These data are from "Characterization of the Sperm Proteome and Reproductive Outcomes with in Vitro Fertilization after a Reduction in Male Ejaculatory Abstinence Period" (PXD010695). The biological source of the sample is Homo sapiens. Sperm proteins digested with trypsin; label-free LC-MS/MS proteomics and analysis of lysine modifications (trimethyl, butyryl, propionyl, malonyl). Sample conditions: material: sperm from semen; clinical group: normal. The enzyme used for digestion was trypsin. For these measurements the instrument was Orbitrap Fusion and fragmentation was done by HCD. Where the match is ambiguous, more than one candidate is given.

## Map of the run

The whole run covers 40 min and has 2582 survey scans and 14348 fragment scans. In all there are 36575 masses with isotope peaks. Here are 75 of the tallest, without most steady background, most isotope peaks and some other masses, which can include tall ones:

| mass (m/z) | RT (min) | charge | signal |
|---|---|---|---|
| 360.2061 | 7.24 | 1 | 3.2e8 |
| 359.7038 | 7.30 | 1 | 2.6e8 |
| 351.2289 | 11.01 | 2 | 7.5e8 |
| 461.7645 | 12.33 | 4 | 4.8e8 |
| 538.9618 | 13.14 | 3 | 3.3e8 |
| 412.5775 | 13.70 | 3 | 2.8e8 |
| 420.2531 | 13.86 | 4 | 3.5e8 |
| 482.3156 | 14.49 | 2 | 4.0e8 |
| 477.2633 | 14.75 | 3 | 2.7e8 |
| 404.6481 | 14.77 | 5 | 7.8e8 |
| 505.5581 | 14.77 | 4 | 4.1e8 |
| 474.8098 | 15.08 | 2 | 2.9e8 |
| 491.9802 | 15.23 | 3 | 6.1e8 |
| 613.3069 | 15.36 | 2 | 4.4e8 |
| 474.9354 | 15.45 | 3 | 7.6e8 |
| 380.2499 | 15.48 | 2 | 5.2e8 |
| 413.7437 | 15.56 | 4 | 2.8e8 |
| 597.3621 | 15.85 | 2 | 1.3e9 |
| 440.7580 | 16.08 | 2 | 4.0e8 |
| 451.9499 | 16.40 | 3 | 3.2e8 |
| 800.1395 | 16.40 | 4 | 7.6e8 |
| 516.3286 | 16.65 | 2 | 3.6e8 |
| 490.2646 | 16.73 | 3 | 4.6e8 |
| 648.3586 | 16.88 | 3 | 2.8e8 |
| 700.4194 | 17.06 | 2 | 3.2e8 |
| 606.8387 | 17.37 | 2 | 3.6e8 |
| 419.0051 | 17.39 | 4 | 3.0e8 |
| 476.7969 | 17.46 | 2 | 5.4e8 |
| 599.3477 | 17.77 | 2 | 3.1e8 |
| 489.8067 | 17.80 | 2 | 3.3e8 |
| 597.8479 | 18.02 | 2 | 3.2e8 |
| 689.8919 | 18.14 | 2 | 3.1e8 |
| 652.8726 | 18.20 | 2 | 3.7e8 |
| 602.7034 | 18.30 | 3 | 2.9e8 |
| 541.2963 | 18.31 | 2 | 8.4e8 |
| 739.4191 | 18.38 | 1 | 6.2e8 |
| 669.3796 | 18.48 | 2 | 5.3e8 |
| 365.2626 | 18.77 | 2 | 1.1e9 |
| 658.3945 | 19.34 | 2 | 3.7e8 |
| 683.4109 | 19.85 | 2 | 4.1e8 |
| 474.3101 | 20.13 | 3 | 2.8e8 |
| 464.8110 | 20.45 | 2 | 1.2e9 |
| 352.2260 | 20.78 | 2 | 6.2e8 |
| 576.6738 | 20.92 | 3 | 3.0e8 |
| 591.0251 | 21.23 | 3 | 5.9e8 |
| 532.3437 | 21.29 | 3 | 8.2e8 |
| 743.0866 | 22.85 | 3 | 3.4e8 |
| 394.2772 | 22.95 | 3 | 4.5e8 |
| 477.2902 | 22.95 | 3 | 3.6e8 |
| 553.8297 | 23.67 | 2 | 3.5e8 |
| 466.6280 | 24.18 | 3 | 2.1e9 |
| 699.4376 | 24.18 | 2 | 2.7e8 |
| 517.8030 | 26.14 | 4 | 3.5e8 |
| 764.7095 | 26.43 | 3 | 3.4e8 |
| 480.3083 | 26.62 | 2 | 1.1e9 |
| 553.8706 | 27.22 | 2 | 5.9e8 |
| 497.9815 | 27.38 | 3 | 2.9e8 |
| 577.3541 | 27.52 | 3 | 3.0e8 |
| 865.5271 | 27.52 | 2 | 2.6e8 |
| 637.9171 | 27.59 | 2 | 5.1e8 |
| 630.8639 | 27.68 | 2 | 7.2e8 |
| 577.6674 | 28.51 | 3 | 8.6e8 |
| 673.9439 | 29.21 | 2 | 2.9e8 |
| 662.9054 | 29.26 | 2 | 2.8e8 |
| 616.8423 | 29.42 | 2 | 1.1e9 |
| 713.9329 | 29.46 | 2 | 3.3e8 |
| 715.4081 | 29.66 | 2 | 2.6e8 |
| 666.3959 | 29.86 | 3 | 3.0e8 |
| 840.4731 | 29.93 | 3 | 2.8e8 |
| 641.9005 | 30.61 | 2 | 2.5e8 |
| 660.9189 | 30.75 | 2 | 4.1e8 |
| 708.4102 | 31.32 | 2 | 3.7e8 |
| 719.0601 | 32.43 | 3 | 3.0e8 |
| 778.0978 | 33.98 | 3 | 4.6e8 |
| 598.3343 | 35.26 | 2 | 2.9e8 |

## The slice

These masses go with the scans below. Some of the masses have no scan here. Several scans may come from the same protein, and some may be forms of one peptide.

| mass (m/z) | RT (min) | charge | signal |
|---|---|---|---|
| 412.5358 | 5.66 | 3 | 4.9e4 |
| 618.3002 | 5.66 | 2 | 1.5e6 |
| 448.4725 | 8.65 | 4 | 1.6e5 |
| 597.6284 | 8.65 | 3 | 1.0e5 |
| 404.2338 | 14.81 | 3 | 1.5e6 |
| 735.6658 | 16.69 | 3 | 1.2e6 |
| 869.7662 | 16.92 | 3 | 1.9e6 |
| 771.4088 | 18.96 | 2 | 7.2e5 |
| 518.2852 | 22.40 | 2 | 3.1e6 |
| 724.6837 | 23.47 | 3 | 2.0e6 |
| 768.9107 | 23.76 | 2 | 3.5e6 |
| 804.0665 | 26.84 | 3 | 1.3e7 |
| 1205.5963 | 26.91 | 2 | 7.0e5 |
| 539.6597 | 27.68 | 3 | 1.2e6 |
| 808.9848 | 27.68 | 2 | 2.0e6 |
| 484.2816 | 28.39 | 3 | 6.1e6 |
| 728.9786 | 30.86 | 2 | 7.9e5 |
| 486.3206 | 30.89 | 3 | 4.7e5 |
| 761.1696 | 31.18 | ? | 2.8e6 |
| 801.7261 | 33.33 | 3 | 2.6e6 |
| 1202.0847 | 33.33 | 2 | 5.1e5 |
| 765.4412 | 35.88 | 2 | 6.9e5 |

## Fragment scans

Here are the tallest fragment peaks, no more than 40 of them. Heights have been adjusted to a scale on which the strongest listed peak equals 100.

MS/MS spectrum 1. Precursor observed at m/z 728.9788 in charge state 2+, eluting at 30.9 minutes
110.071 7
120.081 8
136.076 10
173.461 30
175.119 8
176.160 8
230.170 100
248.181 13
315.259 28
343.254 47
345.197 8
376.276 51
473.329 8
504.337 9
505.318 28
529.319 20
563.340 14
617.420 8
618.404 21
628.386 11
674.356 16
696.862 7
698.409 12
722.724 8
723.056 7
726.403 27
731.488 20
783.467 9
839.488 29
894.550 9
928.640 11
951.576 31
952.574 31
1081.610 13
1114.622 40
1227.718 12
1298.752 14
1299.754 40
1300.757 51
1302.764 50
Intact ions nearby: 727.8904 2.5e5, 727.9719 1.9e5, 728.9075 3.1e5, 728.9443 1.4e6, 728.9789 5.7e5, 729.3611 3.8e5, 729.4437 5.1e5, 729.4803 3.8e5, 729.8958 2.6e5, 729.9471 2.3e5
Rank 1: (tmt)-IADVVLLQK(tmt)
Chance of being right: 99%
Alternative assignments: n/a
From: Inositol 1,4,5-trisphosphate-gated calcium channel ITPR3 (ITPR3, Q14573)
Fragment annotation: y_1 (376.276) | y_2 (504.337) | y_3 (617.420) | y_6 (928.640) | b_1 (343.254) | b_3 (529.319) | b_4 (628.386) | a_1 (315.259) | cleaved tag (230.170)
Probable second peptide in the scan: (tmt)-LYGYLIEK(tmt) [z=2] - y_2 (505.318) | b_3 (563.340) | y_3 (618.404) | b_4 (726.403) | y_4 (731.488) | b_5 (839.488) | y_5 (894.550) | y_6 (951.576) | b_6 (952.574) | b_7 (1081.610)

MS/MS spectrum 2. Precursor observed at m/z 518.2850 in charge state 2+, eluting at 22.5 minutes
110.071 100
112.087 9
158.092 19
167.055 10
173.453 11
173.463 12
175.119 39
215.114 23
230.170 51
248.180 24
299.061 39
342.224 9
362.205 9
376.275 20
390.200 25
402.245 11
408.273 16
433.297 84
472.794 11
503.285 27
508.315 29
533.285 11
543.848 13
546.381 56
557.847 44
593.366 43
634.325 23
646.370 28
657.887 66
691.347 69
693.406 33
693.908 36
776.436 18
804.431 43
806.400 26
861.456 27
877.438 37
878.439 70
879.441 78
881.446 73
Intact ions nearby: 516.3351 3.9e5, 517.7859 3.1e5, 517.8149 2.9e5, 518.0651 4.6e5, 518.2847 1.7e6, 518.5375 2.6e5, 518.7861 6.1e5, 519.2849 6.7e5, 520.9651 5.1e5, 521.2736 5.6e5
Rank 1: (tmt)-C(cam)LMGLGR
Chance of being right: 99%
Alternative assignments: n/a
From: Beta-defensin 129 (DEFB129, Q9H1M3)
Fragment annotation: y_1 (175.119) | y_4 (402.245) | y_5 (533.285) | y_6 (646.370) | b_1 (390.200) | b_2 (503.285) | b_3 (634.325) | b_4 (691.347) | b_5 (804.431) | b_6 (861.456) | y_1-NH3 (158.092) | y_2-NH3 (215.114) | a_1 (362.205) | a_5 (776.436) | imm R-NH3 (112.087) | cleaved tag (230.170)

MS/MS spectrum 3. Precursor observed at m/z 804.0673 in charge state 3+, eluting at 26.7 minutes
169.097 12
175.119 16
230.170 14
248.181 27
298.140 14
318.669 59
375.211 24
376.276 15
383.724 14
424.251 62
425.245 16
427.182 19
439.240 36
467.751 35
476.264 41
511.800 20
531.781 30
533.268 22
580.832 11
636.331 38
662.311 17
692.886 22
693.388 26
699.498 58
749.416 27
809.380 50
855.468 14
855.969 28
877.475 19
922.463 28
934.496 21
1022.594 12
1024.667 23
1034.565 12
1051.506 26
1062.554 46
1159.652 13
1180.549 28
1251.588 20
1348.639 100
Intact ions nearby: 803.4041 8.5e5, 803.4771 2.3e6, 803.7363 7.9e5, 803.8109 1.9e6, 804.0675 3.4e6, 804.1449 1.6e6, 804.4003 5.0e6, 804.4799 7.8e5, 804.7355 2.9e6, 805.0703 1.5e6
Rank 1: (tmt)-GHPDLQGQPAEEIFESVGDR
Chance of being right: 99%
Alternative assignments: n/a
From: Protein ERGIC-53 (LMAN1, P49257)
Fragment annotation: y_1 (175.119) | y_5 (533.268) | y_6 (662.311) | y_7 (809.380) | y_8 (922.463) | y_9 (1051.506) | y_10 (1180.549) | y_11 (1251.588) | y_12 (1348.639) | b_2 (424.251) | b_4 (636.331) | b_4++ (318.669) | b_5 (749.416) | b_5++ (375.211) | b_6 (877.475) | b_6++ (439.240) | b_7 (934.496) | b_7++ (467.751) | b_8 (1062.554) | b_8++ (531.781) | a_8 (1034.565) | int(PA) (169.097) | int(PAE) (298.140) | int(PAEE) (427.182) | cleaved tag (230.170)

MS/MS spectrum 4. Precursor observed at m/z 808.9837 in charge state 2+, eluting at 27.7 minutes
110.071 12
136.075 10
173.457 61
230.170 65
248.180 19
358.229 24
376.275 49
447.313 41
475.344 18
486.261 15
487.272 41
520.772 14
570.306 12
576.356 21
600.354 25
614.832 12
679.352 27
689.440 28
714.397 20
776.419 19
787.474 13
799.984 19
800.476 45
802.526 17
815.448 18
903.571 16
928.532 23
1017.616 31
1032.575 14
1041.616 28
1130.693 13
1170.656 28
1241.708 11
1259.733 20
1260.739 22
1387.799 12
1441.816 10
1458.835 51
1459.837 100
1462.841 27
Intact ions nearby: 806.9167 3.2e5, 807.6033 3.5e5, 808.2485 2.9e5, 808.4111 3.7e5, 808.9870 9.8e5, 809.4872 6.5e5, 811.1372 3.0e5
Rank 1: (tmt)-QEINTLLEAK(tmt)
Chance of being right: 99%
Alternative assignments: n/a
From: Rho-associated protein kinase 1 (ROCK1, Q13464)
Fragment annotation: y_1 (376.275) | y_2 (447.313) | y_3 (576.356) | y_4 (689.440) | y_5 (802.526) | y_6 (903.571) | y_7 (1017.616) | y_8 (1130.693) | y_9 (1259.733) | b_1 (358.229) | b_2 (487.272) | b_3 (600.354) | b_4 (714.397) | b_5 (815.448) | b_6 (928.532) | b_7 (1041.616) | b_8 (1170.656) | precursor-H2O++ (799.984) | precursor-NH3++ (800.476) | cleaved tag (230.170) | y_9 iso1 (1260.739)

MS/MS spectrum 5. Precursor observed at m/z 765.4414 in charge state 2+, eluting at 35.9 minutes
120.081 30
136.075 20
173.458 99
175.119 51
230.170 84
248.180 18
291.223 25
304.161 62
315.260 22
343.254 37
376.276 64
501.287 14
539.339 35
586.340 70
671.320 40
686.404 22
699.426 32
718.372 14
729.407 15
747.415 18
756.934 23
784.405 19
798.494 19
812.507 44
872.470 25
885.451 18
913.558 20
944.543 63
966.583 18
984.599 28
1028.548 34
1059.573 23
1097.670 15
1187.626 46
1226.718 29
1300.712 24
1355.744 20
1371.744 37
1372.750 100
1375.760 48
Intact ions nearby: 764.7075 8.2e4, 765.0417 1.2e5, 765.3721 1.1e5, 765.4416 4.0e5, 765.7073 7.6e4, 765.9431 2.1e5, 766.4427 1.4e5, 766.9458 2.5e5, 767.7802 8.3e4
Rank 1: (tmt)-LQDIITALEER
Chance of being right: 99%
Alternative assignments: n/a
From: Inositol 1,4,5-trisphosphate-gated calcium channel ITPR3 (ITPR3, Q14573)
Fragment annotation: y_1 (175.119) | y_2 (304.161) | y_6 (718.372) | y_8 (944.543) | y_9 (1059.573) | y_10 (1187.626) | b_1 (343.254) | b_3 (586.340) | b_4 (699.426) | b_5 (812.507) | b_6 (913.558) | b_7 (984.599) | b_8 (1097.670) | b_9 (1226.718) | b_7-H2O (966.583) | a_1 (315.260) | precursor-NH3++ (756.934) | cleaved tag (230.170)

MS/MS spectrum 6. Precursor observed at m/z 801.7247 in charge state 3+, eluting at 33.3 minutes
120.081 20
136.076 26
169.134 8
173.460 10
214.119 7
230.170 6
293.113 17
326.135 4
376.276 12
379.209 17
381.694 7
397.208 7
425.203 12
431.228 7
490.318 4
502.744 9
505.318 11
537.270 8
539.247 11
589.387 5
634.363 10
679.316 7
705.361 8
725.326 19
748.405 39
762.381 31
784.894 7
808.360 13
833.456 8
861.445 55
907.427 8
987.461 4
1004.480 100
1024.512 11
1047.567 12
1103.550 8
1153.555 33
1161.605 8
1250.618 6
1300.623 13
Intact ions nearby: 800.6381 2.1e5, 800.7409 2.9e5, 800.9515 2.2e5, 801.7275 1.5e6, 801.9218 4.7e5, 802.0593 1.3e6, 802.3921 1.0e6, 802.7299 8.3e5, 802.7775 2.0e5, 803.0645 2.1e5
Rank 1: (tmt)-FC(cam)PAGVYEFVPVEQGDGFR
Chance of being right: 99%
Alternative assignments: n/a
From: Electron transfer flavoprotein-ubiquinone oxidoreductase, mitochondrial (ETFDH, Q16134)
Fragment annotation: y_3 (379.209) | y_6 (679.316) | y_7 (808.360) | y_8 (907.427) | y_9 (1004.480) | y_9++ (502.744) | y_10 (1103.550) | y_11 (1250.618) | b_2 (537.270) | b_4 (705.361) | b_5 (762.381) | b_6 (861.445) | b_7 (1024.512) | b_8 (1153.555) | b_9 (1300.623) | y_9-NH3 (987.461) | a_6 (833.456) | int(YE) (293.113) | int(VYEF) (539.247) | imm F (120.081) | imm Y (136.076) | cleaved tag (230.170)

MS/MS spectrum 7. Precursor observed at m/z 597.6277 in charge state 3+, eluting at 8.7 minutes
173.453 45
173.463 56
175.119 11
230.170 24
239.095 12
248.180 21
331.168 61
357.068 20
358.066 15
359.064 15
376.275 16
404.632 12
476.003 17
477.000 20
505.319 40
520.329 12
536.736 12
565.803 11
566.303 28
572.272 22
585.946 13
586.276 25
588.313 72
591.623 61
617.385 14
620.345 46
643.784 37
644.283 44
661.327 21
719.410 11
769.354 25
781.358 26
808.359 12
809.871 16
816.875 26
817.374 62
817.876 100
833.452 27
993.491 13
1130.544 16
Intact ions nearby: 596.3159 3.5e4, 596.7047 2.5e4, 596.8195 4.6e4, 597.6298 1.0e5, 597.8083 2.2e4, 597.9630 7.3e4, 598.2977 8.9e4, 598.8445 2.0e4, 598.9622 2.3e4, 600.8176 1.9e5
Rank 1: (tmt)-C(cam)RDHC(cam)NVDEK(tmt)
Chance of being right: 99%
Alternative assignments: n/a
From: Beta-defensin 129 (DEFB129, Q9H1M3)
Fragment annotation: y_1 (376.275) | y_2 (505.319) | y_3 (620.345) | y_4 (719.410) | y_5 (833.452) | y_6 (993.491) | y_7 (1130.544) | b_3 (661.327) | b_3++ (331.168) | b_6++ (536.736) | b_7++ (586.276) | b_8++ (643.784) | b_4-NH3 (781.358) | precursor-H2O+++ (591.623) | cleaved tag (230.170) | b_8++ iso1 (644.283)

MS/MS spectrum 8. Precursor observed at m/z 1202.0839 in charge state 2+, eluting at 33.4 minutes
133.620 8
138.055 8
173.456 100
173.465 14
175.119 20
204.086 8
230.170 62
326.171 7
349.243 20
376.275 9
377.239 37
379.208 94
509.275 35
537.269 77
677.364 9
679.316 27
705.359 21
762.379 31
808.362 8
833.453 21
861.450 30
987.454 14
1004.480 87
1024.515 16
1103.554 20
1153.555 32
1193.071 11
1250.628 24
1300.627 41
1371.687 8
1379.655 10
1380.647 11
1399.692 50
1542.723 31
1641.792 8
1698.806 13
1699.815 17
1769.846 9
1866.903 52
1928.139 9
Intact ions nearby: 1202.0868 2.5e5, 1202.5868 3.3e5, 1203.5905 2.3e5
Same neutral mass as scan 6, in a different charge state and at about the same time. Recurring here: that scan's b_8, b_9, y_3, y_6, y_7, y_9, y_10 and y_11.
Rank 1: (tmt)-FC(cam)PAGVYEFVPVEQGDGFR
Chance of being right: 99%
Alternative assignments: n/a
From: Electron transfer flavoprotein-ubiquinone oxidoreductase, mitochondrial (ETFDH, Q16134)
Fragment annotation: y_1 (175.119) | y_3 (379.208) | y_6 (679.316) | y_7 (808.362) | y_9 (1004.480) | y_10 (1103.554) | y_11 (1250.628) | y_12 (1379.655) | y_13 (1542.723) | y_14 (1641.792) | y_15 (1698.806) | y_16 (1769.846) | y_17 (1866.903) | b_1 (377.239) | b_2 (537.269) | b_4 (705.359) | b_5 (762.379) | b_6 (861.450) | b_7 (1024.515) | b_8 (1153.555) | b_9 (1300.627) | b_10 (1399.692) | y_9-NH3 (987.454) | a_1 (349.243) | a_2 (509.275) | a_4 (677.364) | a_6 (833.453) | precursor-H2O++ (1193.071) | int(PVE) (326.171) | cleaved tag (230.170) | y_12 iso1 (1380.647) | y_15 iso1 (1699.815)

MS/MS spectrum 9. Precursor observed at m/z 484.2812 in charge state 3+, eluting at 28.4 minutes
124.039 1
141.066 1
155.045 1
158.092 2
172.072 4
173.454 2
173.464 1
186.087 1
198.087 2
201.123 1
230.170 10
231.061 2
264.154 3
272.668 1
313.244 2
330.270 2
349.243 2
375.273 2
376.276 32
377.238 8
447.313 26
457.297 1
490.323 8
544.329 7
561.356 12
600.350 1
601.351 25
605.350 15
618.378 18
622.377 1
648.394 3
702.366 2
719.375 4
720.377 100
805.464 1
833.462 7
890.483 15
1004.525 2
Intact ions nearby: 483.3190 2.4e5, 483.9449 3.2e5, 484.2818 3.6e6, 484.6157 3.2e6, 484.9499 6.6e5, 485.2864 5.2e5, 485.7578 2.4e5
Rank 1: (tmt)-FLDDLGNAK(tmt)
Chance of being right: 99%
Alternative assignments: n/a
From: BAG family molecular chaperone regulator 2 (BAG2, O95816)
Fragment annotation: y_1 (376.276) | y_2 (447.313) | y_3 (561.356) | y_4 (618.378) | b_1 (377.238) | b_2 (490.323) | b_3 (605.350) | b_4 (720.377) | b_5 (833.462) | b_6 (890.483) | b_7 (1004.525) | y_3-NH3 (544.329) | y_3-NH3++ (272.668) | y_4-NH3 (601.351) | b_4-H2O (702.366) | a_1 (349.243) | a_5 (805.464) | int(NA-CO) (158.092) | int(GN) (172.072) | int(NA) (186.087) | int(DD) (231.061) | cleaved tag (230.170)

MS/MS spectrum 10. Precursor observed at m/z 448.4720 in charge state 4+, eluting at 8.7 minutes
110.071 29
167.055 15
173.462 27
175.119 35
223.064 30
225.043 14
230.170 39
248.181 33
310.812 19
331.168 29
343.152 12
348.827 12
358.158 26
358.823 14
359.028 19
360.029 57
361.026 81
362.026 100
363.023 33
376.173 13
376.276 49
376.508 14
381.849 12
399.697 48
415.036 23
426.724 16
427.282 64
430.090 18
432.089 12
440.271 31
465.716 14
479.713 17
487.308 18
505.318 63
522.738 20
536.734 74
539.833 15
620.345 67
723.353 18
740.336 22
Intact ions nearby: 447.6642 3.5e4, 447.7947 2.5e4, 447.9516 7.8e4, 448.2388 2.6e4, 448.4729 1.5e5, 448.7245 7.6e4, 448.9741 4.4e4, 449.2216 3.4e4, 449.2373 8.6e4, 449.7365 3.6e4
Same neutral mass as scan 7, at another charge and at about the same time. Recurring here: that scan's b_3++, b_6++, y_1, y_2 and y_3.
Rank 1: (tmt)-C(cam)RDHC(cam)NVDEK(tmt)
Chance of being right: 99%
Alternative assignments: n/a
From: Beta-defensin 129 (DEFB129, Q9H1M3)
Fragment annotation: y_1 (376.276) | y_2 (505.318) | y_3 (620.345) | b_3++ (331.168) | b_4++ (399.697) | b_5++ (479.713) | b_6++ (536.734) | b_6+++ (358.158) | y_2-H2O (487.308) | imm H (110.071) | cleaved tag (230.170)

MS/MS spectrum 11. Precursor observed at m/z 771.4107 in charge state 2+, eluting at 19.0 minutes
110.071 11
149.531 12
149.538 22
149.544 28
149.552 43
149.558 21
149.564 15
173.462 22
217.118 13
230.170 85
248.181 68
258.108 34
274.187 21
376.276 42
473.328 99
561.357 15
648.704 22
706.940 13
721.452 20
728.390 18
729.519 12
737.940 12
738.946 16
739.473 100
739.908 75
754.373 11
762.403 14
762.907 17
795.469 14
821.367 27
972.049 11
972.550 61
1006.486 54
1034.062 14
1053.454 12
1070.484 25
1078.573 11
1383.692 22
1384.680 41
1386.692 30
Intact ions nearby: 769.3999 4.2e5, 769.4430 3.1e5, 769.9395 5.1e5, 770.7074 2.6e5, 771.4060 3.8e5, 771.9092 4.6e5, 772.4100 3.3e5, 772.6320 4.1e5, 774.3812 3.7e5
Rank 1: (tmt)-ASC(cam)SADMTIK(tmt)
Chance of being right: 45%
Alternative assignments: n/a
From: Platelet-activating factor acetylhydrolase IB subunit beta (PAFAH1B1, P43034), if the peptide is right
Fragment annotation: y_1 (376.276) | y_4 (721.452) | b_6 (821.367) | b_8 (1053.454) | precursor-H2O++ (762.403) | precursor-NH3++ (762.907) | cleaved tag (230.170)

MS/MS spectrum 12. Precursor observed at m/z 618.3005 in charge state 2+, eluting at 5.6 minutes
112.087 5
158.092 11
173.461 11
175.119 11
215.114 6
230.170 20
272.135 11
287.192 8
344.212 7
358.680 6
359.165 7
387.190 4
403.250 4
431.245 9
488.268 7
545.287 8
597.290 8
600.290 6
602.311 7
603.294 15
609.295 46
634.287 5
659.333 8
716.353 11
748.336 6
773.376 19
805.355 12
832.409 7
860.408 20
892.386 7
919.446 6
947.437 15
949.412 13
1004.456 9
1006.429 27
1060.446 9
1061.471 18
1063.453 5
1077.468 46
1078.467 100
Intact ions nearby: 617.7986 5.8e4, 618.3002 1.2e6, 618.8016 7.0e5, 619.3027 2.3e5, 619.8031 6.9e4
Rank 1: (tmt)-GGSGGGGGGSSGGR
Chance of being right: 99%
Alternative assignments: n/a
From: Keratin, type II cytoskeletal 1 (KRT1, P04264) (or a close relative), a common contaminant
Fragment annotation: y_1 (175.119) | y_8 (634.287) | y_10 (748.336) | y_11 (805.355) | y_12 (892.386) | y_13 (949.412) | b_1 (287.192) | b_2 (344.212) | b_3 (431.245) | b_4 (488.268) | b_5 (545.287) | b_6 (602.311) | b_7 (659.333) | b_8 (716.353) | b_9 (773.376) | b_10 (860.408) | b_11 (947.437) | b_12 (1004.456) | b_13 (1061.471) | y_1-NH3 (158.092) | y_2-NH3 (215.114) | y_3-NH3 (272.135) | y_4-NH3 (359.165) | a_3 (403.250) | a_10 (832.409) | a_11 (919.446) | precursor-H2O++ (609.295) | imm R-NH3 (112.087) | cleaved tag (230.170)

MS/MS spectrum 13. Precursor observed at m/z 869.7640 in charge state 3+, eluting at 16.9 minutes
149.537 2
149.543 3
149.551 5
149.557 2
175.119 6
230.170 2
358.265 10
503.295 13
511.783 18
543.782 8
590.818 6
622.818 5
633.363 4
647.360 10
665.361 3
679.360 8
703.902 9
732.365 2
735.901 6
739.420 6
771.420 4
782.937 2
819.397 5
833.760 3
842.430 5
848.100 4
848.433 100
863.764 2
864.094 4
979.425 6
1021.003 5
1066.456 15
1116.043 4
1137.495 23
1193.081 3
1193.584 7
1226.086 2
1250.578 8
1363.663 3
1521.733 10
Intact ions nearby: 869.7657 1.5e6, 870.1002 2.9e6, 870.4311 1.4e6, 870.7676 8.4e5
Rank 1: (tmt)-M(ox)VRPNQDGTLIASC(cam)SNDQTVR
Chance of being right: 99%
Alternative assignments: n/a
From: Platelet-activating factor acetylhydrolase IB subunit beta (PAFAH1B1, P43034)
Fragment annotation: y_1 (175.119) | y_4 (503.295) | y_6 (732.365) | y_7 (819.397) | y_8 (979.425) | y_9 (1066.456) | y_10 (1137.495) | y_11 (1250.578) | y_12 (1363.663) | y_14 (1521.733) | y_20++ (1116.043) | b_7++ (543.782) | b_9++ (622.818) | b_10++ (679.360) | b_11++ (735.901) | b_12++ (771.420) | precursor-CH4SO+++ (848.433) | precursor-H2O+++ (863.764) | precursor-NH3+++ (864.094) | cleaved tag (230.170)

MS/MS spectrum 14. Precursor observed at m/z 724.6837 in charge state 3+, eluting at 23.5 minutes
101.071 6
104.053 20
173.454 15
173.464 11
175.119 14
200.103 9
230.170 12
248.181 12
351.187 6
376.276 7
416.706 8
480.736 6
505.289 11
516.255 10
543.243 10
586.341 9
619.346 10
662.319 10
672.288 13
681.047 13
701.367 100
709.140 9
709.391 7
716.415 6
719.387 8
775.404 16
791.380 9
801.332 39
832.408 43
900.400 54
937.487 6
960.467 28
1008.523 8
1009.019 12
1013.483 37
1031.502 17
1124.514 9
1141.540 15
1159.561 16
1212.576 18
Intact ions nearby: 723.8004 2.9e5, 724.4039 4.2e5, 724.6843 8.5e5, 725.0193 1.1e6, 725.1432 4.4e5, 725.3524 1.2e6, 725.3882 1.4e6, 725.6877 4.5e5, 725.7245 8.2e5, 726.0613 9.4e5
Rank 1: (tmt)-ELNDMQAQLVEEC(cam)AHR
Chance of being right: 99%
Alternative assignments: n/a
From: Rho-associated protein kinase 1 (ROCK1, Q13464)
Fragment annotation: y_1 (175.119) | y_4 (543.243) | y_5 (672.288) | y_6 (801.332) | y_7 (900.400) | y_8 (1013.483) | y_9 (1141.540) | y_10 (1212.576) | b_3 (586.341) | b_4 (701.367) | b_5 (832.408) | b_6 (960.467) | b_7 (1031.502) | b_8 (1159.561) | y_9-NH3 (1124.514) | int(QA) (200.103) | imm Q (101.071) | imm M (104.053) | cleaved tag (230.170)

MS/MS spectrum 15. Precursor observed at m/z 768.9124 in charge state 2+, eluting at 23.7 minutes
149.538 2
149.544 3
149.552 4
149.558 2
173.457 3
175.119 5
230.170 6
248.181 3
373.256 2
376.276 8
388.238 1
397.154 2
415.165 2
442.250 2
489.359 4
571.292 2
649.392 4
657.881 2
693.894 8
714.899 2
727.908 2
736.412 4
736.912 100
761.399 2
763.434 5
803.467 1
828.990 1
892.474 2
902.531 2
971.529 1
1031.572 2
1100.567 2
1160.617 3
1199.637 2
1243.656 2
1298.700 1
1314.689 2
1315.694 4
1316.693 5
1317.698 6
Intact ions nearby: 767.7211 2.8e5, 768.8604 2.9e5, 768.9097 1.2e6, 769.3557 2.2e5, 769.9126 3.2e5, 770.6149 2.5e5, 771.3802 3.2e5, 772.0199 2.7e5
Rank 1: (tmt)-M(ox)EEVTLSEVVR
Chance of being right: 90%
Alternative assignments: n/a
From: Protein FAM170A (FAM170A, A1A519)
Fragment annotation: y_1 (175.119) | y_3 (373.256) | y_7 (803.467) | y_8 (902.531) | y_9 (1031.572) | y_10 (1160.617) | b_2-CH4SO (442.250) | b_3-CH4SO (571.292) | b_7-CH4SO (971.529) | b_8-CH4SO (1100.567) | b_9-CH4SO (1199.637) | b_10-CH4SO (1298.700) | precursor-CH4SO++ (736.912) | cleaved tag (230.170)

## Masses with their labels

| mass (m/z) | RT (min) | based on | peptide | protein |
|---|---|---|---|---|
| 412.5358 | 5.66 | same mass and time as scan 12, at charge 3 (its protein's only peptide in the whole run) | (tmt)-GGSGGGGGGSSGGR | KRT1 (or a close relative), a contaminant (rests on one peptide) |
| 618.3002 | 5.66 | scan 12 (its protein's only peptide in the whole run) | (tmt)-GGSGGGGGGSSGGR | KRT1 (or a close relative), a contaminant (rests on one peptide) |
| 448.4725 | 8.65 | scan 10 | (tmt)-C(cam)RDHC(cam)NVDEK(tmt) | DEFB129 |
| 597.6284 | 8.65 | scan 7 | (tmt)-C(cam)RDHC(cam)NVDEK(tmt) | DEFB129 |
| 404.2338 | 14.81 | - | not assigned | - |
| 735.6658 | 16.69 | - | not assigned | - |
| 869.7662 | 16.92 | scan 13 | (tmt)-M(ox)VRPNQDGTLIASC(cam)SNDQTVR | PAFAH1B1 |
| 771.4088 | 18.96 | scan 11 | (tmt)-ASC(cam)SADMTIK(tmt) (only a guess) | PAFAH1B1, if the peptide is right |
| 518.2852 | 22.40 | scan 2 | (tmt)-C(cam)LMGLGR | DEFB129 |
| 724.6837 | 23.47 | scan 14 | (tmt)-ELNDMQAQLVEEC(cam)AHR | ROCK1 |
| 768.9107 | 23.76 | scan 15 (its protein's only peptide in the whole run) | (tmt)-M(ox)EEVTLSEVVR | FAM170A (rests on one peptide) |
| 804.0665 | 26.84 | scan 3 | (tmt)-GHPDLQGQPAEEIFESVGDR | LMAN1 |
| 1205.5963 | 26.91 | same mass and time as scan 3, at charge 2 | (tmt)-GHPDLQGQPAEEIFESVGDR | LMAN1 |
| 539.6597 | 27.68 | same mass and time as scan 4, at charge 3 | (tmt)-QEINTLLEAK(tmt) | ROCK1 |
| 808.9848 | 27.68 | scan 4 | (tmt)-QEINTLLEAK(tmt) | ROCK1 |
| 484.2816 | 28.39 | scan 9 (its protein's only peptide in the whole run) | (tmt)-FLDDLGNAK(tmt) | BAG2 (rests on one peptide) |
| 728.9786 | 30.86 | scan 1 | (tmt)-IADVVLLQK(tmt) | ITPR3 |
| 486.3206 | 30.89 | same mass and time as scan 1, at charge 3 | (tmt)-IADVVLLQK(tmt) | ITPR3 |
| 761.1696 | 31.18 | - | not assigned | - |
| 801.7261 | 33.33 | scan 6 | (tmt)-FC(cam)PAGVYEFVPVEQGDGFR | ETFDH |
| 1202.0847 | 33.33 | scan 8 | (tmt)-FC(cam)PAGVYEFVPVEQGDGFR | ETFDH |
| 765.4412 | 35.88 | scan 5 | (tmt)-LQDIITALEER | ITPR3 |

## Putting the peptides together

- Scans 1 and 5: 2 peptides of Inositol 1,4,5-trisphosphate-gated calcium channel ITPR3 (ITPR3, Q14573). These scans cover residues 84-92 and 1595-1605 of its 2671 residues.
- Scans 2, 7 and 10: 2 peptides of Beta-defensin 129 (DEFB129, Q9H1M3). These scans cover residues 27-43 of its 183 residues.
- Scans 4 and 14: 2 peptides of Rho-associated protein kinase 1 (ROCK1, Q13464). These scans cover residues 809-818 and 1058-1073 of its 1354 residues.